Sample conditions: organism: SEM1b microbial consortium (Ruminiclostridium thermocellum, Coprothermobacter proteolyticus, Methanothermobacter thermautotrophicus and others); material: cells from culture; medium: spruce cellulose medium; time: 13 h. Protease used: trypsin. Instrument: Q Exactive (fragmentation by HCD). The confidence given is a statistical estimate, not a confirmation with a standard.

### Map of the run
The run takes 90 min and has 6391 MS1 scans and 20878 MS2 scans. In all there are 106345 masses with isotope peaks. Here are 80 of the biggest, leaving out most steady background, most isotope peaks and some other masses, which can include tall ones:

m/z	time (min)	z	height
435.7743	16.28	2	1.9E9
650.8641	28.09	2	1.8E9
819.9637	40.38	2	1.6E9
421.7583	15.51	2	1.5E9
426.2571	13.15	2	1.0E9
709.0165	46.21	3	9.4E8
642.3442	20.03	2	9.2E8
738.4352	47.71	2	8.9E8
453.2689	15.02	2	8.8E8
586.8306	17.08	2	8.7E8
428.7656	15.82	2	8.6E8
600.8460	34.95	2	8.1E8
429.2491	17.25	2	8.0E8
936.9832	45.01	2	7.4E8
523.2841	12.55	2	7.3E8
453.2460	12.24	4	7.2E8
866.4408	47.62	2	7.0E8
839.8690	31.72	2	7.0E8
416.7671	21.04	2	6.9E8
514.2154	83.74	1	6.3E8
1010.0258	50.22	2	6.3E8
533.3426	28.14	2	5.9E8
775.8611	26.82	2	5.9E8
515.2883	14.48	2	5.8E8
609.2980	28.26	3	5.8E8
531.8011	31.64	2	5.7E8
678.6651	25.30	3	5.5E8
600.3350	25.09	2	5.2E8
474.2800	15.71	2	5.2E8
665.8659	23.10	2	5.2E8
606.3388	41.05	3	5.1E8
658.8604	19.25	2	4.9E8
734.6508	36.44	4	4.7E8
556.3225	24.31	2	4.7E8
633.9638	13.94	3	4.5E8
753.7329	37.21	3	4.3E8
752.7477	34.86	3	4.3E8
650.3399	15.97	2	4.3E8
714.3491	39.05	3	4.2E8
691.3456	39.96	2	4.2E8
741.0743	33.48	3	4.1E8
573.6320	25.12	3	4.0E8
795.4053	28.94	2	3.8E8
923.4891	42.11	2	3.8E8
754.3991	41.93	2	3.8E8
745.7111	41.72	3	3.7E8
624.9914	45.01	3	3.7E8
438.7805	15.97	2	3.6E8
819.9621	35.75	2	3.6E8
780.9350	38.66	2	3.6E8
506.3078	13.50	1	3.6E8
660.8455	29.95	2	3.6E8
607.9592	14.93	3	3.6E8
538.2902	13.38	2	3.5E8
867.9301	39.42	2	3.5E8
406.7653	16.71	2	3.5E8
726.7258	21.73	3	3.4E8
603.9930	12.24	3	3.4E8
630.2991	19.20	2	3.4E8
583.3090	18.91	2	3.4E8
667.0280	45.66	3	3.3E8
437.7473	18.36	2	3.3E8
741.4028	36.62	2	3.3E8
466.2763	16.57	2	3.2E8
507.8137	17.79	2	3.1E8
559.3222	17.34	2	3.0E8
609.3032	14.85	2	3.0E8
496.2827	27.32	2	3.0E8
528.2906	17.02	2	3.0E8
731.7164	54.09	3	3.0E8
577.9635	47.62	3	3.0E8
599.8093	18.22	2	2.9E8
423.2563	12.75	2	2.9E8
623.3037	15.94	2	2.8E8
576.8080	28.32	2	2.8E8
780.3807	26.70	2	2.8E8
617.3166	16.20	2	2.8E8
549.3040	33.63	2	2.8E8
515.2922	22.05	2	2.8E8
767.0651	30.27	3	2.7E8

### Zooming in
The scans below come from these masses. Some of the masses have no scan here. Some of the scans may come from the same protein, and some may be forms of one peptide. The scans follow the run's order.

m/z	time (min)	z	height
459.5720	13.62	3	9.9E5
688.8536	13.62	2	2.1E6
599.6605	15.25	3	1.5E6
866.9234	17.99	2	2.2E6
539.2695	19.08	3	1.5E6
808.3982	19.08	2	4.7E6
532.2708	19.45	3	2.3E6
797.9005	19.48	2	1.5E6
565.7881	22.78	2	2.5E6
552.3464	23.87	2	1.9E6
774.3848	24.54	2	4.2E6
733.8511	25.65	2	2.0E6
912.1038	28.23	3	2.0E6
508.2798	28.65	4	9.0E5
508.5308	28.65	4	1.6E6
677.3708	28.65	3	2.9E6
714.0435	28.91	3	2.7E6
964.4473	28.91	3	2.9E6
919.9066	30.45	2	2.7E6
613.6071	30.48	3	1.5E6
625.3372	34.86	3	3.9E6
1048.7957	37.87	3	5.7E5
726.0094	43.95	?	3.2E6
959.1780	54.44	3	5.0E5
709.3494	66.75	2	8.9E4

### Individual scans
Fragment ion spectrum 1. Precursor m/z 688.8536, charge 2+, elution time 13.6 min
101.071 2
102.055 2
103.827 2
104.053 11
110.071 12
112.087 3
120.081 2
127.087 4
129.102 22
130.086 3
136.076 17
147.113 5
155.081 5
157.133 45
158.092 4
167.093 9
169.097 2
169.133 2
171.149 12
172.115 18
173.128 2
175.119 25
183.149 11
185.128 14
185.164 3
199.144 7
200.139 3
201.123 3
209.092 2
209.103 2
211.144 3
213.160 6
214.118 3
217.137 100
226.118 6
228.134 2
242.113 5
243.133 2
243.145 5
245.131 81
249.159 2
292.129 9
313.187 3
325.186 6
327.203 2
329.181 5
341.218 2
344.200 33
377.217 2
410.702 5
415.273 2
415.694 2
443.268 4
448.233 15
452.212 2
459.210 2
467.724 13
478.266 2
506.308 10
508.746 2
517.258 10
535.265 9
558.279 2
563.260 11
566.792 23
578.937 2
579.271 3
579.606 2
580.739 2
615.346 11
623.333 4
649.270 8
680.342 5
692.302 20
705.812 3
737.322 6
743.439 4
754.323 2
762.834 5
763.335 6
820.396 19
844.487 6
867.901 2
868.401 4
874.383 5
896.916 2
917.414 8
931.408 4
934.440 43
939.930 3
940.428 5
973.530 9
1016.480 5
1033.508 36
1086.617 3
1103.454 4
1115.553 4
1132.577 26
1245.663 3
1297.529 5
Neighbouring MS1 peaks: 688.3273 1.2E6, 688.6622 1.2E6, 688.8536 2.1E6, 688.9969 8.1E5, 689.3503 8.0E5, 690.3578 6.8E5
Candidates:
  MIVVNKEDC[+57.0215]IR - firm
Matched peaks:
| m/z | ion |
|---|---|
| 102.06 | Imm-E |
| 104.05 | Imm-M |
| 112.09 | Imm-R-NH3 |
| 158.09 | y1-NH3+ |
| 171.15 | internal VV-CO |
| 175.12 | y1+ |
| 185.16 | internal IV-CO |
| 199.14 | internal VV |
| 213.16 | internal IV |
| 214.12 | internal VN |
| 217.14 | a2+ |
| 243.15 | internal NK |
| 245.13 | b2+ |
| 313.19 | internal VVN |
| 344.20 | b3+ |
| 410.70 | y6++ |
| 415.27 | a4+ |
| 443.27 | b4+ |
| 448.23 | y3+ |
| 459.21 | y7-NH3++ |
| 467.72 | y7++ |
| 508.75 | y8-NH3++ |
| 517.26 | y8++ |
| 558.28 | y9-NH3++ |
| 563.26 | y4+ |
| 566.79 | y9++ |
| 623.33 | y10++ |
| 680.34 | precursor-NH3++ |
| 692.30 | y5+ |
| 820.40 | y6+ |
| 917.41 | y7-NH3+ |
| 934.44 | y7+ |
| 1016.48 | y8-NH3+ |
| 1033.51 | y8+ |
| 1115.55 | y9-NH3+ |
| 1132.58 | y9+ |
| 1245.66 | y10+ |

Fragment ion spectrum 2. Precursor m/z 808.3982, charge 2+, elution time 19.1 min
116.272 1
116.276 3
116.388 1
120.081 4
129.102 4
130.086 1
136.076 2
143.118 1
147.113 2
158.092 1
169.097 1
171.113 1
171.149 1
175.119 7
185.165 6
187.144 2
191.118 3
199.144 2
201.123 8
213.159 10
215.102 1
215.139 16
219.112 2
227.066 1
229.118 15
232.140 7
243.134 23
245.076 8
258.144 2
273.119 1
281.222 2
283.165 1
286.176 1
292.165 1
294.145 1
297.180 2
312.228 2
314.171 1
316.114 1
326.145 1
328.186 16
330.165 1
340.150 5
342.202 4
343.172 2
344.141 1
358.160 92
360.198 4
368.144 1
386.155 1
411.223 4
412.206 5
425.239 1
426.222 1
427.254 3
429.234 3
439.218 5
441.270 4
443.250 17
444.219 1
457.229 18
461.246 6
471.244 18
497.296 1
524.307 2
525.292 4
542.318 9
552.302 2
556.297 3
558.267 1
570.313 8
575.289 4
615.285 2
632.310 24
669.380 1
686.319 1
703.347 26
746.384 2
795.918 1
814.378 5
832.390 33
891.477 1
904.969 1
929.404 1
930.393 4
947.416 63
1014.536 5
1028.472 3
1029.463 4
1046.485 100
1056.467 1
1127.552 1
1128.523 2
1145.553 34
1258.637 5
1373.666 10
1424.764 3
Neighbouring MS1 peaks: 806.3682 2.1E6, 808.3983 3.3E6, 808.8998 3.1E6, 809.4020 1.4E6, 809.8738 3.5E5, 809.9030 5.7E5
Candidates:
  LEDLVVDEAGNTQGR - firm
Matched peaks:
| m/z | ion |
|---|---|
| 158.09 | y1-NH3+ |
| 171.15 | internal VV-CO |
| 175.12 | y1+ |
| 185.17 | internal LV-CO |
| 199.14 | internal VV |
| 201.12 | internal DL-CO |
| 213.16 | internal LV |
| 215.10 | internal VD |
| 215.14 | a2+ |
| 227.07 | internal ED-H2O |
| 229.12 | internal DL |
| 232.14 | y2+ |
| 243.13 | b2+ |
| 245.08 | internal ED |
| 273.12 | internal GNT |
| 312.23 | internal LVV |
| 314.17 | internal VVD |
| 316.11 | internal DEA |
| 328.19 | internal DLV |
| 330.17 | a3+ |
| 340.15 | b3-H2O+ |
| 343.17 | y3-NH3+ |
| 358.16 | b3+ |
| 360.20 | y3+ |
| 427.25 | internal DLVV |
| 443.25 | a4+ |
| 444.22 | y4-NH3+ |
| 457.23 | internal EDLV |
| 461.25 | y4+ |
| 471.24 | b4+ |
| 542.32 | a5+ |
| 552.30 | b5-H2O+ |
| 558.27 | y5-NH3+ |
| 570.31 | b5+ |
| 575.29 | y5+ |
| 615.29 | y6-NH3+ |
| 632.31 | y6+ |
| 669.38 | b6+ |
| 686.32 | y7-NH3+ |
| 703.35 | y7+ |
| 814.38 | y8-H2O+ |
| 832.39 | y8+ |
| 929.40 | y9-H2O+ |
| 930.39 | y9-NH3+ |
| 947.42 | y9+ |
| 1028.47 | y10-H2O+ |
| 1029.46 | y10-NH3+ |
| 1046.49 | y10+ |
| 1127.55 | y11-H2O+ |
| 1128.52 | y11-NH3+ |
| 1145.55 | y11+ |
| 1258.64 | y12+ |
| 1373.67 | y13+ |

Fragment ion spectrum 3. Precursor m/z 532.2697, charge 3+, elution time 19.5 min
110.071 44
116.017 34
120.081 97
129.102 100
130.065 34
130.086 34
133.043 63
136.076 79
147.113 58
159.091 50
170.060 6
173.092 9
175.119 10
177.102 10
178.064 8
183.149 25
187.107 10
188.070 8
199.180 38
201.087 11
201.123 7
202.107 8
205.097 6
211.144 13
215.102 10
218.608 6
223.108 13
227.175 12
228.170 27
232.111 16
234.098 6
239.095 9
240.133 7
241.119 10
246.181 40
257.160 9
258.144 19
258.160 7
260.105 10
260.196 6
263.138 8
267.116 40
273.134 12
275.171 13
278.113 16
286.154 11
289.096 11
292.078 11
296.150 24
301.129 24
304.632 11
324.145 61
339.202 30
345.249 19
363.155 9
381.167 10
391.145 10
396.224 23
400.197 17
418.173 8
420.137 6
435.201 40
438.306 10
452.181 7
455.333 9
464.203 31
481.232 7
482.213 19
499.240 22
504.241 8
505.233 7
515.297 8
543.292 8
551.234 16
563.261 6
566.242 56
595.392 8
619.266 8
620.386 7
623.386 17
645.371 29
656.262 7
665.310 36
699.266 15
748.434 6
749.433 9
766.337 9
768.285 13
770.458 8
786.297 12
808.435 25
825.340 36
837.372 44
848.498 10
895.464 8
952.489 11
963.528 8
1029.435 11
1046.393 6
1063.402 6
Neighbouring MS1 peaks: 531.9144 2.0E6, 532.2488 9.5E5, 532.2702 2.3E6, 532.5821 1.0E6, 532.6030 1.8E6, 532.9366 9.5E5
Candidates:
  KVPLQGFC[+57.0215]VMC[+57.0215]QK - firm
Matched peaks:
| m/z | ion |
|---|---|
| 120.08 | Imm-F |
| 129.10 | y1-H2O+ |
| 130.09 | y1-NH3+ |
| 133.04 | Imm-C(cam) |
| 147.11 | y1+ |
| 211.14 | b2-NH3+ |
| 228.17 | b2+ |
| 257.16 | y2-H2O+ |
| 258.14 | y2-NH3+ |
| 275.17 | y2+ |
| 339.20 | internal PLQ |
| 391.15 | internal C[+57.0215]VM |
| 396.22 | internal PLQG |
| 418.17 | y3-NH3+ |
| 420.14 | internal MC[+57.0215]Q |
| 435.20 | y3+ |
| 438.31 | b4+ |
| 543.29 | internal PLQGF |
| 566.24 | y4+ |
| 595.39 | a6+ |
| 623.39 | b6+ |
| 665.31 | y5+ |
| 770.46 | b7+ |
| 825.34 | y6+ |
| 1029.44 | y8+ |

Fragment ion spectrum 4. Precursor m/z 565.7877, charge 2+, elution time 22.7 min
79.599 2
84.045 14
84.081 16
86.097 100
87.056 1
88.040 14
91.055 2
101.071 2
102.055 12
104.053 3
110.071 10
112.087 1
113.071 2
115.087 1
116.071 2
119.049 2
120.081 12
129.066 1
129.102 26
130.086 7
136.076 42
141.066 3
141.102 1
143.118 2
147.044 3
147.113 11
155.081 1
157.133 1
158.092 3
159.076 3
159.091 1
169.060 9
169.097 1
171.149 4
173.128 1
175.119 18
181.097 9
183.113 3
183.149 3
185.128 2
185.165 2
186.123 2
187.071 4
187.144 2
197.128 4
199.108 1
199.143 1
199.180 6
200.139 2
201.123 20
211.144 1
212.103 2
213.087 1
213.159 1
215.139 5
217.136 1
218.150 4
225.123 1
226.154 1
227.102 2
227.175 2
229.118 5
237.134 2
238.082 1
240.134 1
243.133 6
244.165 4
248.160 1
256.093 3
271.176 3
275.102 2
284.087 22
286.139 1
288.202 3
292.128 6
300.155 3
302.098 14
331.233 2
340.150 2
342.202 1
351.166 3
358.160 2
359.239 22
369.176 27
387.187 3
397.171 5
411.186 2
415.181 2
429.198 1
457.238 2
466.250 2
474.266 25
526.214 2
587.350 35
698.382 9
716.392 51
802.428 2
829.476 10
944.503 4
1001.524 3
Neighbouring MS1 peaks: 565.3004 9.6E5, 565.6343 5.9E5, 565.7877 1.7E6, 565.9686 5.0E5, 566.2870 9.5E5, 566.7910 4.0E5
Candidates:
  EGDIEIDALR - firm
Matched peaks:
| m/z | ion |
|---|---|
| 84.05 | Imm-E-H2O |
| 86.10 | Imm-L/I |
| 88.04 | Imm-D |
| 102.06 | a1+ |
| 112.09 | Imm-R-NH3 |
| 157.13 | internal AL-CO |
| 158.09 | y1-NH3+ |
| 159.08 | a2+ |
| 169.06 | b2-H2O+ |
| 175.12 | y1+ |
| 185.13 | internal AL |
| 187.07 | b2+ |
| 201.12 | internal DI-CO |
| 215.14 | internal IE-CO |
| 225.12 | internal IE-H2O |
| 229.12 | internal DI |
| 243.13 | internal IE |
| 271.18 | y2-NH3+ |
| 284.09 | b3-H2O+ |
| 286.14 | internal GDI |
| 288.20 | y2+ |
| 300.16 | internal IDA |
| 302.10 | b3+ |
| 340.15 | internal DIE-H2O |
| 358.16 | internal DIE |
| 359.24 | y3+ |
| 387.19 | a4+ |
| 397.17 | b4-H2O+ |
| 415.18 | b4+ |
| 429.20 | internal EIDA |
| 457.24 | y4-NH3+ |
| 474.27 | y4+ |
| 526.21 | b5-H2O+ |
| 587.35 | y5+ |
| 698.38 | y6-H2O+ |
| 716.39 | y6+ |
| 829.48 | y7+ |
| 944.50 | y8+ |
| 1001.52 | y9+ |

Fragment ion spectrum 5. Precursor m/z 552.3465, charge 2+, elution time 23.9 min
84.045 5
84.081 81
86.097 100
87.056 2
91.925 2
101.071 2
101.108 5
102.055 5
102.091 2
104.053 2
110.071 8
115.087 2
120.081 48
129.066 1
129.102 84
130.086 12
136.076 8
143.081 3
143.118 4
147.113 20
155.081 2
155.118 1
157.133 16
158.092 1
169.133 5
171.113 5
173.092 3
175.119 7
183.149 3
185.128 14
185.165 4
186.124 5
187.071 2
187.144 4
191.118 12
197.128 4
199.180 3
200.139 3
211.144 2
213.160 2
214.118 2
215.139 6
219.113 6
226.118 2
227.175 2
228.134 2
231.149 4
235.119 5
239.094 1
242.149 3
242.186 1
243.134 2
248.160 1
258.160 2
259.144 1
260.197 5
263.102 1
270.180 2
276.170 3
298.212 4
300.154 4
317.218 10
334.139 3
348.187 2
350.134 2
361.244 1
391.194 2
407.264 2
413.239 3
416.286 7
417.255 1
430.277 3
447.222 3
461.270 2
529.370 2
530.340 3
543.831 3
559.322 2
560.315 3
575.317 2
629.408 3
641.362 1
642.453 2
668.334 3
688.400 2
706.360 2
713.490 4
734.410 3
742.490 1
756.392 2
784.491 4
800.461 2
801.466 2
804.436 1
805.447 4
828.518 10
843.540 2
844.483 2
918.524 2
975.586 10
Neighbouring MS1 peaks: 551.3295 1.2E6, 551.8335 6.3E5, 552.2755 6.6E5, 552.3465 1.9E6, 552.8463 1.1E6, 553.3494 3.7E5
Candidates:
  KFDALIVGLK - firm
Matched peaks:
| m/z | ion |
|---|---|
| 84.08 | Imm-K-NH3 |
| 86.10 | Imm-L/I |
| 101.11 | a1+ |
| 120.08 | Imm-F |
| 129.10 | y1-H2O+ |
| 130.09 | y1-NH3+ |
| 147.11 | y1+ |
| 242.19 | y2-H2O+ |
| 258.16 | b2-H2O+ |
| 259.14 | b2-NH3+ |
| 260.20 | y2+ |
| 270.18 | internal IVG |
| 276.17 | b2+ |
| 298.21 | internal ALI |
| 300.15 | internal DAL |
| 317.22 | y3+ |
| 334.14 | internal FDA |
| 391.19 | b3+ |
| 413.24 | internal DALI |
| 416.29 | y4+ |
| 447.22 | internal FDAL |
| 529.37 | y5+ |
| 543.83 | precursor-NH3++ |
| 575.32 | b5+ |
| 642.45 | y6+ |
| 688.40 | b6+ |
| 713.49 | y7+ |
| 828.52 | y8+ |
| 844.48 | b8+ |
| 975.59 | y9+ |

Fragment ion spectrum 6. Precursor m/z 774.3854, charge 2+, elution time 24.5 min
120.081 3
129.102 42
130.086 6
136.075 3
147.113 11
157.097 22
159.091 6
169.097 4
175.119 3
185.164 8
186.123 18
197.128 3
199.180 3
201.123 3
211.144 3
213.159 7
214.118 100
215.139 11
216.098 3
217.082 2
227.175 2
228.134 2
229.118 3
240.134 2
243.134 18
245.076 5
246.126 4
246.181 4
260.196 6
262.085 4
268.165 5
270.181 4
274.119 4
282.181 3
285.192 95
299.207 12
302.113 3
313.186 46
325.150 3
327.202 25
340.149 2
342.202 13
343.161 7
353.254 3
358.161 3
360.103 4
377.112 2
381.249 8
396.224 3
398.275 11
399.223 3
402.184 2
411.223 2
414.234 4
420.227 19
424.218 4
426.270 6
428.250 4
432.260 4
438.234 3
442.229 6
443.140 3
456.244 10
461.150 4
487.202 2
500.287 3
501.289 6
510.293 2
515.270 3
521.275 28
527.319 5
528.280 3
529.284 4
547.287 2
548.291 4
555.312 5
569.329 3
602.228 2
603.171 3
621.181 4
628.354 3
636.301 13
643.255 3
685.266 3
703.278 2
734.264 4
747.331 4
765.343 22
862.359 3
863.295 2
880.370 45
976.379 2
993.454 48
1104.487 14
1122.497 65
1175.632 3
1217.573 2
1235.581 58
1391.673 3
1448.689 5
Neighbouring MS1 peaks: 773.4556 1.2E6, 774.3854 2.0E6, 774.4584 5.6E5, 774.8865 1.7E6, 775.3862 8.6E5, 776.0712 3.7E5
Candidates:
  VGGVIEIDEDTC[+57.0215]IK - firm
Matched peaks:
| m/z | ion |
|---|---|
| 129.10 | a2+ |
| 130.09 | y1-NH3+ |
| 147.11 | y1+ |
| 157.10 | b2+ |
| 185.16 | internal VI-CO |
| 186.12 | a3+ |
| 201.12 | internal ID-CO |
| 213.16 | internal VI |
| 214.12 | b3+ |
| 215.14 | internal IE-CO |
| 217.08 | internal DT |
| 229.12 | internal ID |
| 243.13 | internal IE |
| 245.08 | internal DE |
| 246.13 | internal C[+57.0215]I-CO |
| 260.20 | y2+ |
| 262.09 | internal TC[+57.0215] |
| 270.18 | internal GVI |
| 274.12 | internal C[+57.0215]I |
| 285.19 | a4+ |
| 313.19 | b4+ |
| 327.20 | internal GGVI |
| 340.15 | internal EID-H2O |
| 342.20 | internal VIE |
| 358.16 | internal EID |
| 360.10 | internal DED |
| 377.11 | internal DTC[+57.0215] |
| 398.28 | a5+ |
| 399.22 | internal GVIE |
| 420.23 | y3+ |
| 426.27 | b5+ |
| 461.15 | internal DEDT |
| 487.20 | internal EIDE |
| 521.28 | y4+ |
| 527.32 | a6+ |
| 555.31 | b6+ |
| 636.30 | y5+ |
| 747.33 | y6-H2O+ |
| 765.34 | y6+ |
| 862.36 | y7-H2O+ |
| 880.37 | y7+ |
| 993.45 | y8+ |
| 1104.49 | y9-H2O+ |
| 1122.50 | y9+ |
| 1217.57 | y10-H2O+ |
| 1235.58 | y10+ |
| 1391.67 | y12+ |
| 1448.69 | y13+ |

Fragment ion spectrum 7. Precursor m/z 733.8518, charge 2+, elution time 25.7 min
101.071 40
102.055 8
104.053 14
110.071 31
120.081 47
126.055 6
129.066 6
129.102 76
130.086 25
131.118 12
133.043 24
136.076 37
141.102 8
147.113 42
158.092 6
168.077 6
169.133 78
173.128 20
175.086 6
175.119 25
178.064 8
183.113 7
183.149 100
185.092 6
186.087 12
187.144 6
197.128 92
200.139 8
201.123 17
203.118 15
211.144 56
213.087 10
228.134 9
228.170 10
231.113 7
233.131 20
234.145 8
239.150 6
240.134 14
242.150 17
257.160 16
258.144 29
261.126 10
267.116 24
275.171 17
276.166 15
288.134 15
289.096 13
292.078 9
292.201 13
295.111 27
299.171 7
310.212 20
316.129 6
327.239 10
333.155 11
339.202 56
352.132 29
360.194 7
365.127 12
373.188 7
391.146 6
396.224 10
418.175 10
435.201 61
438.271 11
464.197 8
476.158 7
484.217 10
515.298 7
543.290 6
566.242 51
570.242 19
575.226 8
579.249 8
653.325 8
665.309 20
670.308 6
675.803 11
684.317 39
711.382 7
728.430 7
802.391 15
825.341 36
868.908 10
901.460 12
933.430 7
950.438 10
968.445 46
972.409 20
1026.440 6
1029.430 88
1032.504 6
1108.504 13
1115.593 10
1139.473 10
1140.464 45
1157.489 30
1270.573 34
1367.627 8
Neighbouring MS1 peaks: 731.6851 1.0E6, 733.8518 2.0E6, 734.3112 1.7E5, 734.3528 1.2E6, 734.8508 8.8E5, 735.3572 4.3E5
Relative to scan 3, this peptide measures about 128.10 Da lighter. Shared peaks include that scan's y1+, y2+, y3+, y4+, y5+, y6+ and y8+. Shifted by that mass: scan 3's b4+ to 310.21 (b3+ here).
Candidates:
  VPLQGFC[+57.0215]VMC[+57.0215]QK - firm
Matched peaks:
| m/z | ion |
|---|---|
| 101.07 | Imm-Q |
| 104.05 | Imm-M |
| 120.08 | Imm-F |
| 129.10 | y1-H2O+ |
| 130.09 | y1-NH3+ |
| 133.04 | Imm-C(cam) |
| 147.11 | y1+ |
| 158.09 | internal QG-CO |
| 169.13 | a2+ |
| 183.15 | internal PL-CO |
| 186.09 | internal QG |
| 197.13 | b2+ |
| 211.14 | internal PL |
| 242.15 | internal LQ |
| 257.16 | y2-H2O+ |
| 258.14 | y2-NH3+ |
| 275.17 | y2+ |
| 289.10 | internal C[+57.0215]Q |
| 292.08 | internal MC[+57.0215] |
| 292.20 | b3-H2O+ |
| 299.17 | internal LQG |
| 310.21 | b3+ |
| 333.16 | internal QGF |
| 339.20 | internal PLQ |
| 365.13 | internal GFC[+57.0215] |
| 391.15 | internal C[+57.0215]VM |
| 396.22 | internal PLQG |
| 418.18 | y3-NH3+ |
| 435.20 | y3+ |
| 438.27 | b4+ |
| 464.20 | internal GFC[+57.0215]V |
| 543.29 | internal PLQGF |
| 566.24 | y4+ |
| 579.25 | y9++ |
| 665.31 | y5+ |
| 675.80 | y11-NH3++ |
| 684.32 | y11++ |
| 802.39 | b7+ |
| 825.34 | y6+ |
| 901.46 | b8+ |
| 972.41 | y7+ |
| 1029.43 | y8+ |
| 1032.50 | b9+ |
| 1140.46 | y9-NH3+ |
| 1157.49 | y9+ |
| 1270.57 | y10+ |
| 1367.63 | y11+ |

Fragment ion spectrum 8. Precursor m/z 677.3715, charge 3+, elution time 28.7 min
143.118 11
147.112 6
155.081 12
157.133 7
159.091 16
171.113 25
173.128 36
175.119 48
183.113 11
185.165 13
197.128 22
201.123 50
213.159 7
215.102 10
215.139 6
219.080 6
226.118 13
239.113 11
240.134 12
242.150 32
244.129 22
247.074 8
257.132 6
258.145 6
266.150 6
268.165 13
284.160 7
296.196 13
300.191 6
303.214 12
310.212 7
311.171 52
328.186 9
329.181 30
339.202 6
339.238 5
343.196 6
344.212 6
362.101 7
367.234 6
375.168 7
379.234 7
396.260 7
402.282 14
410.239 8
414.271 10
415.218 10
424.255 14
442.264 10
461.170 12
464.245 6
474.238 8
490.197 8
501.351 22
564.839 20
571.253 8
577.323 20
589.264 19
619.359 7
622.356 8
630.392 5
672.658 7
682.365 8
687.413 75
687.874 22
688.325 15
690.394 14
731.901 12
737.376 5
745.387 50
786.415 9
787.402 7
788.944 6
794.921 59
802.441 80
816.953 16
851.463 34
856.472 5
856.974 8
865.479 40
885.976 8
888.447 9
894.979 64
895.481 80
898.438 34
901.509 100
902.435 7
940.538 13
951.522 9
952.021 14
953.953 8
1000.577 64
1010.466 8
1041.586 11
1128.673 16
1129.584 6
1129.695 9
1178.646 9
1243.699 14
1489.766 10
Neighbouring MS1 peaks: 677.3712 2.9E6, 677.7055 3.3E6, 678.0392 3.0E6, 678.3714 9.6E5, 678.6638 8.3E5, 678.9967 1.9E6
Candidates:
  GALSLVDMDKVVDGEVVKR - firm
Matched peaks:
| m/z | ion |
|---|---|
| 173.13 | internal LS-CO |
| 175.12 | y1+ |
| 183.11 | internal LS-H2O |
| 185.17 | internal LV-CO |
| 201.12 | internal LS |
| 213.16 | internal LV |
| 215.10 | internal VD |
| 219.08 | internal DM-CO |
| 242.15 | b3+ |
| 244.13 | internal DK |
| 247.07 | internal DM |
| 300.19 | internal SLV |
| 303.21 | y2+ |
| 311.17 | b4-H2O+ |
| 328.19 | internal LVD |
| 329.18 | b4+ |
| 343.20 | internal DKV |
| 344.21 | y6++ |
| 362.10 | internal DMD |
| 375.17 | internal MDK |
| 402.28 | y3+ |
| 414.27 | a5+ |
| 415.22 | internal SLVD |
| 424.26 | b5-H2O+ |
| 442.26 | b5+ |
| 461.17 | internal VDMD |
| 474.24 | internal MDKV |
| 490.20 | internal DMDK |
| 501.35 | y4+ |
| 564.84 | y10++ |
| 622.36 | y11++ |
| 630.39 | y5+ |
| 687.41 | y6+ |
| 687.87 | y12++ |
| 745.39 | y13++ |
| 786.42 | y14-NH3++ |
| 787.40 | b8+ |
| 794.92 | y14++ |
| 802.44 | y7+ |
| 851.46 | y15++ |
| 885.98 | y16-H2O++ |
| 894.98 | y16++ |
| 895.48 | y16++ isotope |
| 901.51 | y8+ |
| 902.44 | b9+ |
| 951.52 | y17++ |
| 952.02 | y17++ isotope |
| 1000.58 | y9+ |
| 1128.67 | y10+ |
| 1129.58 | b11+ |
| 1243.70 | y11+ |
| 1489.77 | y13+ |

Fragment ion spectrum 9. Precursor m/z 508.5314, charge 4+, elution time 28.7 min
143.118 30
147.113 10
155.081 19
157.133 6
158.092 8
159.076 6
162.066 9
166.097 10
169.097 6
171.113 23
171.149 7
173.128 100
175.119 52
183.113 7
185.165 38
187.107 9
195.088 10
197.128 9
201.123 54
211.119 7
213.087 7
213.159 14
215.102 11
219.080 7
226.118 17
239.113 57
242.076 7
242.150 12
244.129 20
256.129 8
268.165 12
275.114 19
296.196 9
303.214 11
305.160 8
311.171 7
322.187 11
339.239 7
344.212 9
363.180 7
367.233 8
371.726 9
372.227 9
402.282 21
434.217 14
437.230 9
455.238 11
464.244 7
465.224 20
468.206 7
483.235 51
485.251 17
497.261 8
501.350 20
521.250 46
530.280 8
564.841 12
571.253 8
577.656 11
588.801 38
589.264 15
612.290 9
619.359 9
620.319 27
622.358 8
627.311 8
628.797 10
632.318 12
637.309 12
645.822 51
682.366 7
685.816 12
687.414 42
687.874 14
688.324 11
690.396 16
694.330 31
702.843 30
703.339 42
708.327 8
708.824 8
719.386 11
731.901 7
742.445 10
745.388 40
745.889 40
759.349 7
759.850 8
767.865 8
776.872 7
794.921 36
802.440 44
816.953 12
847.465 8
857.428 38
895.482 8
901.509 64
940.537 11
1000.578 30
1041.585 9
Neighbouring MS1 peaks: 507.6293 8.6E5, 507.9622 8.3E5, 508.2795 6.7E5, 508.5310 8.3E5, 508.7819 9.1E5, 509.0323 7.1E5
Candidates:
  GALSLVDMDKVVDGEVVKR isolated at M+1 - firm
Matched peaks:
| m/z | ion |
|---|---|
| 158.09 | y1-NH3+ |
| 175.12 | y1+ |
| 242.15 | b3+ |
| 303.21 | y2+ |
| 311.17 | b4-H2O+ |
| 344.21 | y6++ |
| 402.28 | y3+ |
| 497.26 | y13+++ |
| 501.35 | y4+ |
| 530.28 | y14+++ |
| 564.84 | y10++ |
| 622.36 | y11++ |
| 687.41 | y6+ |
| 687.87 | y12++ |
| 745.39 | y13++ |
| 745.89 | y13++ isotope |
| 794.92 | y14++ |
| 802.44 | y7+ |
| 901.51 | y8+ |
| 1000.58 | y9+ |

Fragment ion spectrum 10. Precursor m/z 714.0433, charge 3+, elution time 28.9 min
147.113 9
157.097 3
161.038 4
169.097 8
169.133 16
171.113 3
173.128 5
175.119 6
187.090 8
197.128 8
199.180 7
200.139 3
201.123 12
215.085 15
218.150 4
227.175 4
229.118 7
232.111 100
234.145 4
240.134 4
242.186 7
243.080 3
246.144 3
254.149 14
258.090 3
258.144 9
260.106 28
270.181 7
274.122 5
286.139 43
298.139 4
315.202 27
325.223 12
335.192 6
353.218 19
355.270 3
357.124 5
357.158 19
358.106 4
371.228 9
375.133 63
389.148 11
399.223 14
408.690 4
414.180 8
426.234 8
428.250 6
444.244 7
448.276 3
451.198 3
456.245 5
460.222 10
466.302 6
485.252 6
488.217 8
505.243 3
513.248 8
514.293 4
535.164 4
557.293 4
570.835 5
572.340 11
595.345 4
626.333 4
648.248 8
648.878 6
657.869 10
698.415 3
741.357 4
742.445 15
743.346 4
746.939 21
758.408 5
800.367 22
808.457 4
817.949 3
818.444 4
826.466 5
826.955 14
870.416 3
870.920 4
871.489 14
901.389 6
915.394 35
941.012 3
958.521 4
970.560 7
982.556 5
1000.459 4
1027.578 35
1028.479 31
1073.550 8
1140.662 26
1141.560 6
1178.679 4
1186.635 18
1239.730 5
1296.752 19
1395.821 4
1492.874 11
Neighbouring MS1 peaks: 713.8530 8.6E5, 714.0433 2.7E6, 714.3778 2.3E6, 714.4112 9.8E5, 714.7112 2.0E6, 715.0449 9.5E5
Candidates:
  C[+57.0215]VDIC[+57.0215]PVGVIGVEGIKEPAK - firm
Matched peaks:
| m/z | ion |
|---|---|
| 147.11 | y1+ |
| 157.10 | internal VG |
| 169.10 | internal PA |
| 169.13 | internal PV-CO |
| 171.11 | internal IG |
| 197.13 | internal PV |
| 200.14 | y2-H2O+ |
| 201.12 | y2-NH3+ |
| 218.15 | y2+ |
| 229.12 | internal DI |
| 232.11 | a2+ |
| 240.13 | internal KE-H2O |
| 242.19 | internal IK |
| 254.15 | internal PVG |
| 258.09 | internal C[+57.0215]P |
| 258.14 | internal KE |
| 260.11 | b2+ |
| 270.18 | internal GVI |
| 274.12 | internal IC[+57.0215] |
| 286.14 | internal GVE |
| 298.14 | internal EPA |
| 315.20 | y3+ |
| 353.22 | internal PVGV |
| 357.12 | b3-H2O+ |
| 357.16 | internal C[+57.0215]PV |
| 371.23 | internal IKE |
| 375.13 | b3+ |
| 389.15 | internal DIC[+57.0215] |
| 399.22 | internal IGVE |
| 414.18 | internal C[+57.0215]PVG |
| 426.23 | y4-H2O+ |
| 428.25 | internal EGIK |
| 444.24 | y4+ |
| 460.22 | a4+ |
| 466.30 | internal PVGVI |
| 488.22 | b4+ |
| 514.29 | y10++ |
| 570.84 | y11++ |
| 572.34 | y5+ |
| 648.25 | b5+ |
| 648.88 | y13++ |
| 698.42 | y14++ |
| 742.45 | y7+ |
| 746.94 | y15++ |
| 817.95 | y16-H2O++ |
| 818.44 | y16-NH3++ |
| 826.96 | y16++ |
| 871.49 | y8+ |
| 901.39 | b8+ |
| 941.01 | y18++ |
| 970.56 | y9+ |
| 1000.46 | b9+ |
| 1027.58 | y10+ |
| 1140.66 | y11+ |
| 1239.73 | y12+ |
| 1296.75 | y13+ |
| 1395.82 | y14+ |
| 1492.87 | y15+ |

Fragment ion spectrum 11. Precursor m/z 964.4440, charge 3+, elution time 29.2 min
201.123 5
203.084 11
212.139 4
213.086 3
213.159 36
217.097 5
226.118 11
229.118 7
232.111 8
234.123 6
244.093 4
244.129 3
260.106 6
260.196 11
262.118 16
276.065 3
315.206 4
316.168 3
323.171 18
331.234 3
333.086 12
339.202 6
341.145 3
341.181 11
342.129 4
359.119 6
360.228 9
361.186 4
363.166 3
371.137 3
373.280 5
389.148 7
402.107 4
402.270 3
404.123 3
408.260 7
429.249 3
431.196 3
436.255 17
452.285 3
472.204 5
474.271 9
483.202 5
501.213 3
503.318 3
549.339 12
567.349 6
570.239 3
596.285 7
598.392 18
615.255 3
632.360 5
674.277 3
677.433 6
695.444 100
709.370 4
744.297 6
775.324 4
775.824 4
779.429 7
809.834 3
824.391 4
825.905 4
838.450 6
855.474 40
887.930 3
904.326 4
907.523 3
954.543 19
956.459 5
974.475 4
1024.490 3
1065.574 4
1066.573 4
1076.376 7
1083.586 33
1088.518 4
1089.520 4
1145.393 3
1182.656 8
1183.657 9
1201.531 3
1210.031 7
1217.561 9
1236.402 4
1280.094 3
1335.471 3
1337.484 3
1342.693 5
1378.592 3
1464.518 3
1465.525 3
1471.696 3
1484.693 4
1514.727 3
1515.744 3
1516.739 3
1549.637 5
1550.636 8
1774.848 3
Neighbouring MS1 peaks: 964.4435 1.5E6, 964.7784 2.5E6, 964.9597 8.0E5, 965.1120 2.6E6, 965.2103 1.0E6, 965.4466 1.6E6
Candidates:
  IVFNPDKC[+57.0215]NEC[+57.0215]GDC[+57.0215]VEVC[+57.0215]PPQILK - firm
Matched peaks:
| m/z | ion |
|---|---|
| 201.12 | internal VE-CO |
| 213.09 | internal PD |
| 213.16 | b2+ |
| 226.12 | internal PQ |
| 229.12 | internal VE |
| 232.11 | internal C[+57.0215]V-CO |
| 234.12 | internal FN-CO |
| 244.09 | internal NE |
| 244.13 | internal DK |
| 260.11 | internal C[+57.0215]V |
| 260.20 | y2+ |
| 262.12 | internal FN |
| 276.07 | internal DC[+57.0215] |
| 323.17 | internal PPQ |
| 333.09 | internal C[+57.0215]GD |
| 339.20 | internal PQI |
| 341.18 | internal PDK |
| 360.23 | b3+ |
| 361.19 | internal VFN |
| 371.14 | internal C[+57.0215]VE-H2O |
| 373.28 | y3+ |
| 389.15 | internal C[+57.0215]VE |
| 404.12 | internal C[+57.0215]NE |
| 436.26 | internal PPQI |
| 452.29 | internal PQIL |
| 474.27 | b4+ |
| 483.20 | internal C[+57.0215]PPQ |
| 501.21 | internal PDKC[+57.0215] |
| 549.34 | internal PPQIL |
| 598.39 | y5+ |
| 615.26 | internal PDKC[+57.0215]N |
| 695.44 | y6+ |
| 744.30 | internal PDKC[+57.0215]NE |
| 775.32 | b13++ |
| 775.82 | b13++ isotope |
| 838.45 | y7-NH3+ |
| 855.47 | y7+ |
| 954.54 | y8+ |
| 956.46 | b8-H2O+ |
| 974.48 | b8+ |
| 1065.57 | y9-H2O+ |
| 1066.57 | y9-H2O+ isotope |
| 1083.59 | y9+ |
| 1088.52 | b9+ |
| 1089.52 | b9+ isotope |
| 1182.66 | y10+ |
| 1183.66 | y10+ isotope |
| 1217.56 | b10+ |
| 1342.69 | y11+ |
| 1514.73 | y13+ |
| 1549.64 | b13+ |
| 1550.64 | b13+ isotope |
Looks chimeric with: MAIDDAGIKPEDIDYINAHGTSTEYNDKFETAAIK (4+), giving b2+ 203.08, b3+ 316.17, y3+ 331.23, y4+ 402.27, b4+ 431.20, y5+ 503.32, y6+ 632.36, b7+ 674.28, y7+ 779.43, y8+ 907.52, b14+ 1484.69, y16+ 1774.85

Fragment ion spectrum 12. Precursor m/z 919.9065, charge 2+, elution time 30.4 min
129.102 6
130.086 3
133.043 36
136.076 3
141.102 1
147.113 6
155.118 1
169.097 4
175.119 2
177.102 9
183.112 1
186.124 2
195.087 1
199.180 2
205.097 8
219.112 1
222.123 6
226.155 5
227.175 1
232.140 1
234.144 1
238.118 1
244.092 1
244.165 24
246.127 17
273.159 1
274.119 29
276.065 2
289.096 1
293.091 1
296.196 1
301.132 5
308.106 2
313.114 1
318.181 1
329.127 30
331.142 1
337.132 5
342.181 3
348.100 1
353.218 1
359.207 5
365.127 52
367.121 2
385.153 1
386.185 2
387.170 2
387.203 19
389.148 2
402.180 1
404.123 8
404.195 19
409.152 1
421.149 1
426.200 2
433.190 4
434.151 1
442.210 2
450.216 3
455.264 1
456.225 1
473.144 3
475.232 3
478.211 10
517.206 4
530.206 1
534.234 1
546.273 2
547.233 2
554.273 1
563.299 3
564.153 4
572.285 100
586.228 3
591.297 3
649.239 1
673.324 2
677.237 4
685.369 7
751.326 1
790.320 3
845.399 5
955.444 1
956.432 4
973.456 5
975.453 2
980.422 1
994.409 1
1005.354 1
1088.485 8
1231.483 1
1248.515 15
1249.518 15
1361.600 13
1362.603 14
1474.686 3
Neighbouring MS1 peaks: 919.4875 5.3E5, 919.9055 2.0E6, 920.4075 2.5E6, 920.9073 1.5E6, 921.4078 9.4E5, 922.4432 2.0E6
Candidates:
  GFC[+57.0215]ILC[+57.0215]DQC[+57.0215]IPAC[+57.0215]PK - firm
Matched peaks:
| m/z | ion |
|---|---|
| 129.10 | y1-H2O+ |
| 130.09 | y1-NH3+ |
| 133.04 | Imm-C(cam) |
| 141.10 | internal PA-CO |
| 147.11 | y1+ |
| 169.10 | internal PA |
| 177.10 | a2+ |
| 199.18 | internal IL-CO |
| 205.10 | b2+ |
| 226.16 | y2-H2O+ |
| 227.18 | internal IL |
| 244.09 | internal DQ |
| 244.17 | y2+ |
| 246.13 | internal C[+57.0215]I-CO |
| 274.12 | internal C[+57.0215]I |
| 276.07 | internal C[+57.0215]D |
| 289.10 | internal QC[+57.0215] |
| 308.11 | internal FC[+57.0215] |
| 329.13 | internal PAC[+57.0215] |
| 337.13 | a3+ |
| 365.13 | b3+ |
| 386.19 | y3-H2O+ |
| 387.17 | y3-NH3+ |
| 387.20 | internal C[+57.0215]IL |
| 389.15 | internal LC[+57.0215]D |
| 402.18 | internal QC[+57.0215]I |
| 404.12 | internal C[+57.0215]DQ |
| 404.20 | y3+ |
| 442.21 | internal C[+57.0215]IPA |
| 450.22 | a4+ |
| 475.23 | y4+ |
| 478.21 | b4+ |
| 517.21 | internal LC[+57.0215]DQ |
| 547.23 | internal C[+57.0215]ILC[+57.0215] |
| 563.30 | a5+ |
| 564.15 | internal C[+57.0215]DQC[+57.0215] |
| 572.29 | y5+ |
| 591.30 | b5+ |
| 685.37 | y6+ |
| 751.33 | b6+ |
| 845.40 | y7+ |
| 956.43 | y8-NH3+ |
| 973.46 | y8+ |
| 994.41 | b8+ |
| 1088.49 | y9+ |
| 1231.48 | y10-NH3+ |
| 1248.52 | y10+ |
| 1249.52 | b10-H2O+ |
| 1361.60 | y11+ |
| 1362.60 | y11+ isotope |
| 1474.69 | y12+ |

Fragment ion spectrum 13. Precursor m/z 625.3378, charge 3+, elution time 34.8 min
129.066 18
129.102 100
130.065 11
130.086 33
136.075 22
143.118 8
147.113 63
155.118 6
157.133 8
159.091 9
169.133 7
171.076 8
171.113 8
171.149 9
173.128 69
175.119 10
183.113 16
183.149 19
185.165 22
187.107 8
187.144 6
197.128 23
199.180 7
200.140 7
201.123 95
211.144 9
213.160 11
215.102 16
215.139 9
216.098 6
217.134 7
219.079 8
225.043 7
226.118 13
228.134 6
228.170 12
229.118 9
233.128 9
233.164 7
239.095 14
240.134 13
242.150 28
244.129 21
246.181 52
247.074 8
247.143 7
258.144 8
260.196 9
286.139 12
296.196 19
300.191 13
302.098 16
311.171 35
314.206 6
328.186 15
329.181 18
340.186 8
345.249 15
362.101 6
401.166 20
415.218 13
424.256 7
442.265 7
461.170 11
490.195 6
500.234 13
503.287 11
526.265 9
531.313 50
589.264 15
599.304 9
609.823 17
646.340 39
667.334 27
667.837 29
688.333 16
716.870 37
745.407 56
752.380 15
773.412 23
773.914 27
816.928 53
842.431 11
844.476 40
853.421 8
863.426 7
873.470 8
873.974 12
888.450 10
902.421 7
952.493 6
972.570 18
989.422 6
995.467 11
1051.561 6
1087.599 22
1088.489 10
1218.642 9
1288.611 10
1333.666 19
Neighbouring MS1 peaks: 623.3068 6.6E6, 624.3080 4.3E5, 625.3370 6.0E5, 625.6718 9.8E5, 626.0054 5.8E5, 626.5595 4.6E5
Against scan 8, this peptide measures about 156.10 Da lighter. The peaks in common include that scan's b3+, b4+, b5+ and b9+. Shifted by that mass: scan 8's y2+ to 147.11 (y1+ here), y3+ to 246.18 (y2+ here), y4+ to 345.25 (y3+ here), y6+ to 531.31 (y5+ here), y7+ to 646.34 (y6+ here).
Candidates:
  GALSLVDMDKVVDGEVVK - firm
Matched peaks:
| m/z | ion |
|---|---|
| 129.07 | b2+ |
| 129.10 | y1-H2O+ |
| 130.09 | y1-NH3+ |
| 147.11 | y1+ |
| 173.13 | y3++ |
| 183.11 | internal LS-H2O |
| 185.17 | internal LV-CO |
| 187.11 | internal VD-CO |
| 201.12 | internal LS |
| 213.16 | internal LV |
| 215.10 | internal VD |
| 219.08 | internal DM-CO |
| 228.17 | y2-H2O+ |
| 229.12 | internal EV |
| 242.15 | b3+ |
| 244.13 | internal DK |
| 246.18 | y2+ |
| 247.07 | internal DM |
| 286.14 | internal GEV |
| 296.20 | internal LSL-H2O |
| 300.19 | internal SLV |
| 302.10 | internal DGE |
| 311.17 | b4-H2O+ |
| 314.21 | internal LSL |
| 328.19 | internal LVD |
| 329.18 | b4+ |
| 345.25 | y3+ |
| 362.10 | internal DMD |
| 401.17 | internal VDGE |
| 415.22 | internal SLVD |
| 424.26 | b5-H2O+ |
| 442.27 | b5+ |
| 461.17 | internal VDMD |
| 490.20 | internal DMDK |
| 531.31 | y5+ |
| 609.82 | y11++ |
| 646.34 | y6+ |
| 667.33 | y12++ |
| 667.84 | y12++ isotope |
| 716.87 | y13++ |
| 745.41 | y7+ |
| 773.41 | y14++ |
| 773.91 | y14++ isotope |
| 816.93 | y15++ |
| 844.48 | y8+ |
| 873.47 | y16++ |
| 873.97 | y16++ isotope |
| 902.42 | b9+ |
| 972.57 | y9+ |
| 1087.60 | y10+ |
| 1218.64 | y11+ |
| 1333.67 | y12+ |

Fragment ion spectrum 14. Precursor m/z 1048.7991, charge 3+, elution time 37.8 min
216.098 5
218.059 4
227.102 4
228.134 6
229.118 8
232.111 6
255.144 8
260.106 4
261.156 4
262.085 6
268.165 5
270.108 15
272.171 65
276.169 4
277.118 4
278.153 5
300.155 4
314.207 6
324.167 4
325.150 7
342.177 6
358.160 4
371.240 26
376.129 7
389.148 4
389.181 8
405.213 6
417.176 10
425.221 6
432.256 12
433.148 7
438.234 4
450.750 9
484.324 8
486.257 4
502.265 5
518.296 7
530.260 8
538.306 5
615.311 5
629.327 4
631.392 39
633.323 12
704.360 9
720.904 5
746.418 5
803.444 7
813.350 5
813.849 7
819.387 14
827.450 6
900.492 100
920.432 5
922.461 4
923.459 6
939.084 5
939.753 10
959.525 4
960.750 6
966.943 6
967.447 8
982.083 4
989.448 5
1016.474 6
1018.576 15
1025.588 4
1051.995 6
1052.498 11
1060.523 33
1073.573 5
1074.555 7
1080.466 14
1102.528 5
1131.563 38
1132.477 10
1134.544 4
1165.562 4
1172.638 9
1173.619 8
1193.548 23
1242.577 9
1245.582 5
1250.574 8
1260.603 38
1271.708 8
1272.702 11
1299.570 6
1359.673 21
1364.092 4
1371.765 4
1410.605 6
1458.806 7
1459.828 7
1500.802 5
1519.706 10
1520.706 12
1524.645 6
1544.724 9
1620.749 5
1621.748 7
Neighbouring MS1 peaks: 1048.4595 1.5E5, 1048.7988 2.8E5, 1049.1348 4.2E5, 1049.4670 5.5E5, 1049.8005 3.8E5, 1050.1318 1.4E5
Candidates:
  KFELDADTC[+57.0215]IGC[+57.0215]NTC[+57.0215]VEAC[+57.0215]PGDFIVPR - firm
Matched peaks:
| m/z | ion |
|---|---|
| 216.10 | internal NT |
| 218.06 | internal GC[+57.0215] |
| 229.12 | internal LD |
| 232.11 | internal C[+57.0215]V-CO |
| 255.14 | y2-NH3+ |
| 260.11 | internal C[+57.0215]V |
| 262.09 | internal TC[+57.0215] |
| 270.11 | internal PGD |
| 272.17 | y2+ |
| 276.17 | b2+ |
| 277.12 | internal FE |
| 300.16 | internal LDA |
| 358.16 | internal ELD |
| 371.24 | y3+ |
| 376.13 | internal C[+57.0215]NT |
| 389.15 | internal C[+57.0215]VE |
| 405.21 | b3+ |
| 417.18 | internal PGDF |
| 433.15 | internal GC[+57.0215]NT |
| 450.75 | y8++ |
| 484.32 | y4+ |
| 518.30 | b4+ |
| 530.26 | internal PGDFI |
| 615.31 | b5-H2O+ |
| 629.33 | internal PGDFIV |
| 631.39 | y5+ |
| 633.32 | b5+ |
| 704.36 | b6+ |
| 746.42 | y6+ |
| 803.44 | y7+ |
| 813.35 | b14++ |
| 813.85 | b14++ isotope |
| 819.39 | b7+ |
| 900.49 | y8+ |
| 920.43 | b8+ |
| 1060.52 | y9+ |
| 1080.47 | b9+ |
| 1131.56 | y10+ |
| 1165.56 | a10+ |
| 1193.55 | b10+ |
| 1250.57 | b11+ |
| 1260.60 | y11+ |
| 1359.67 | y12+ |
| 1410.61 | b12+ |
| 1519.71 | y13+ |
| 1520.71 | y13+ isotope |
| 1524.65 | b13+ |
| 1620.75 | y14+ |
| 1621.75 | y14+ isotope |

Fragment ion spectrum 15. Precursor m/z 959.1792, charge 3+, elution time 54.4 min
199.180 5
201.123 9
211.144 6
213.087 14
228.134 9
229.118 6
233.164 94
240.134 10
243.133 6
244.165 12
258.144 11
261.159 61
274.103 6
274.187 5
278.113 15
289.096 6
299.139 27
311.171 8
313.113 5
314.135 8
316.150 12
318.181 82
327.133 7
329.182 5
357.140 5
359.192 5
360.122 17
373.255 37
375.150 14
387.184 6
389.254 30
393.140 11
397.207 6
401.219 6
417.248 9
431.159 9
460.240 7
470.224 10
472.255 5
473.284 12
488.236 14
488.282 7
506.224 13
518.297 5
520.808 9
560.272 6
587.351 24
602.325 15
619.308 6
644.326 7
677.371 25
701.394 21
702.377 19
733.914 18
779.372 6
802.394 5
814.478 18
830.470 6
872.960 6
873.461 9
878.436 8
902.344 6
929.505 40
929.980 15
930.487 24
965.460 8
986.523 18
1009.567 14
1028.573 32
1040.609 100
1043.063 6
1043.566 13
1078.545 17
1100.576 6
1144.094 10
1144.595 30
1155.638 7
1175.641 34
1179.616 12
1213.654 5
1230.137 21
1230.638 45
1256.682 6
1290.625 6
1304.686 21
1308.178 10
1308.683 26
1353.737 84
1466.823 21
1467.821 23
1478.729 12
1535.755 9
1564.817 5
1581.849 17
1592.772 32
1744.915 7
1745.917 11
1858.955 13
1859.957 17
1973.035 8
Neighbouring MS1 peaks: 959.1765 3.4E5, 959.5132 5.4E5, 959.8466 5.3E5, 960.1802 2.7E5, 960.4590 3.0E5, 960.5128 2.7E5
Candidates:
  FLGVTASDIINYDLPTDPLKDVDVVR - firm
Matched peaks:
| m/z | ion |
|---|---|
| 201.12 | internal VT |
| 211.14 | internal LP |
| 213.09 | internal DP |
| 228.13 | internal IN |
| 229.12 | internal DI |
| 233.16 | a2+ |
| 240.13 | internal GVT-H2O |
| 258.14 | internal GVT |
| 261.16 | b2+ |
| 274.10 | internal ASD |
| 274.19 | y2+ |
| 278.11 | internal NY |
| 314.14 | internal PTD |
| 316.15 | internal SDI |
| 318.18 | b3+ |
| 329.18 | internal GVTA |
| 359.19 | internal VTAS |
| 373.26 | y3+ |
| 375.15 | internal TASD |
| 389.25 | a4+ |
| 393.14 | internal NYD |
| 417.25 | b4+ |
| 488.28 | y4+ |
| 506.22 | internal INYD |
| 518.30 | b5+ |
| 520.81 | y9++ |
| 587.35 | y5+ |
| 677.37 | y12++ |
| 702.38 | y6+ |
| 733.91 | y13++ |
| 830.47 | y7+ |
| 872.96 | y15++ |
| 873.46 | y15++ isotope |
| 929.98 | y16++ |
| 930.49 | y16++ isotope |
| 986.52 | y17++ |
| 1040.61 | y9+ |
| 1043.06 | y18++ |
| 1043.57 | y18++ isotope |
| 1100.58 | y19++ |
| 1144.09 | y20++ |
| 1155.64 | y10+ |
| 1179.62 | y21++ |
| 1230.14 | y22++ |
| 1230.64 | y22++ isotope |
| 1256.68 | y11+ |
| 1308.18 | y24++ |
| 1308.68 | y24++ isotope |
| 1353.74 | y12+ |
| 1466.82 | y13+ |
| 1467.82 | y13+ isotope |
| 1564.82 | y14-NH3+ |
| 1581.85 | y14+ |
| 1744.92 | y15+ |
| 1745.92 | y15+ isotope |
| 1858.96 | y16+ |
| 1859.96 | y16+ isotope |

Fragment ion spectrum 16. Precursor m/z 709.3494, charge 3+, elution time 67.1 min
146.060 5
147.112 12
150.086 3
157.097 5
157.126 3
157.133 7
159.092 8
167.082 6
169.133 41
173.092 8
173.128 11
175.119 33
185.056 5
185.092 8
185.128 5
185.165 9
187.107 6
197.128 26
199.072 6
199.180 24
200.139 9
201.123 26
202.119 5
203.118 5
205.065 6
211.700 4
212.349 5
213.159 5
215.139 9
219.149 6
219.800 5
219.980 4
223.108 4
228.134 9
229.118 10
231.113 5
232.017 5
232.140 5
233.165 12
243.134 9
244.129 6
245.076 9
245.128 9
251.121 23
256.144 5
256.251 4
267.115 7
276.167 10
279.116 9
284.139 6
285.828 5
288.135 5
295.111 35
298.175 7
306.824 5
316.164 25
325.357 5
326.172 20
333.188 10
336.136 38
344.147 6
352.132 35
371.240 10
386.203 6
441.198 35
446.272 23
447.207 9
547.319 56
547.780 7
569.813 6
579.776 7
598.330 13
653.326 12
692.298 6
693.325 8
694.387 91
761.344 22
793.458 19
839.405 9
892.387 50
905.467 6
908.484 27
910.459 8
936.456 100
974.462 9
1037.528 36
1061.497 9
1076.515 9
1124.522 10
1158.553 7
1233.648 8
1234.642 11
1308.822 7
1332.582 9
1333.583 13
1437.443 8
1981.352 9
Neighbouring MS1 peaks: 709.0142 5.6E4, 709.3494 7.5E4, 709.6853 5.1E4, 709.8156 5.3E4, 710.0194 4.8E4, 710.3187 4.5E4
Candidates: unassigned

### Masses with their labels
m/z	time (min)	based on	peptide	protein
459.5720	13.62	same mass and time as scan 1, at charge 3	MIVVNKEDC[+57.0215]IR	a variant or close relative of mvhB
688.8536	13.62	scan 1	MIVVNKEDC[+57.0215]IR	a variant or close relative of mvhB
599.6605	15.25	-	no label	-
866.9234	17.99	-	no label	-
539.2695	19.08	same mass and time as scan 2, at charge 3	LEDLVVDEAGNTQGR	mvhB
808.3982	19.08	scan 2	LEDLVVDEAGNTQGR	mvhB
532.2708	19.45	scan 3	KVPLQGFC[+57.0215]VMC[+57.0215]QK	mvhB
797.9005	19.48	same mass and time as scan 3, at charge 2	KVPLQGFC[+57.0215]VMC[+57.0215]QK	mvhB
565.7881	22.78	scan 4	EGDIEIDALR	top6A
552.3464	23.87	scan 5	KFDALIVGLK	top6A
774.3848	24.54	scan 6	VGGVIEIDEDTC[+57.0215]IK	mvhB
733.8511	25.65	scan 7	VPLQGFC[+57.0215]VMC[+57.0215]QK	mvhB
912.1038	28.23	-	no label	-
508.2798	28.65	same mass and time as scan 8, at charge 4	GALSLVDMDKVVDGEVVKR	mvhB
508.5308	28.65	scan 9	GALSLVDMDKVVDGEVVKR isolated at M+1	mvhB
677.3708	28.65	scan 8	GALSLVDMDKVVDGEVVKR	mvhB
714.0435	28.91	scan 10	C[+57.0215]VDIC[+57.0215]PVGVIGVEGIKEPAK	mvhB
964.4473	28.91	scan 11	IVFNPDKC[+57.0215]NEC[+57.0215]GDC[+57.0215]VEVC[+57.0215]PPQILK	mvhB
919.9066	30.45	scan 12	GFC[+57.0215]ILC[+57.0215]DQC[+57.0215]IPAC[+57.0215]PK	mvhB
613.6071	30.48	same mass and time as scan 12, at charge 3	GFC[+57.0215]ILC[+57.0215]DQC[+57.0215]IPAC[+57.0215]PK	mvhB
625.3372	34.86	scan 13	GALSLVDMDKVVDGEVVK	mvhB
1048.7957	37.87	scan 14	KFELDADTC[+57.0215]IGC[+57.0215]NTC[+57.0215]VEAC[+57.0215]PGDFIVPR	a variant or close relative of mvhB
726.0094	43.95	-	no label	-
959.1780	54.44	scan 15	FLGVTASDIINYDLPTDPLKDVDVVR	top6A
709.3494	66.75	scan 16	no label	-

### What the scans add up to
- Scans 1, 2, 3, 6, 7, 8, 9, 10, 11, 12, 13 and 14: 11 peptides of Polyferredoxin protein MvhB (mvhB, Q50784, Methanothermobacter thermautotrophicus) or of its close relatives.
- Scans 4, 5 and 15: 3 peptides of Type 2 DNA topoisomerase 6 subunit A (top6A, O27089, Methanothermobacter thermautotrophicus). These scans cover residues 148-157, 202-211 and 271-296 of its 353 residues.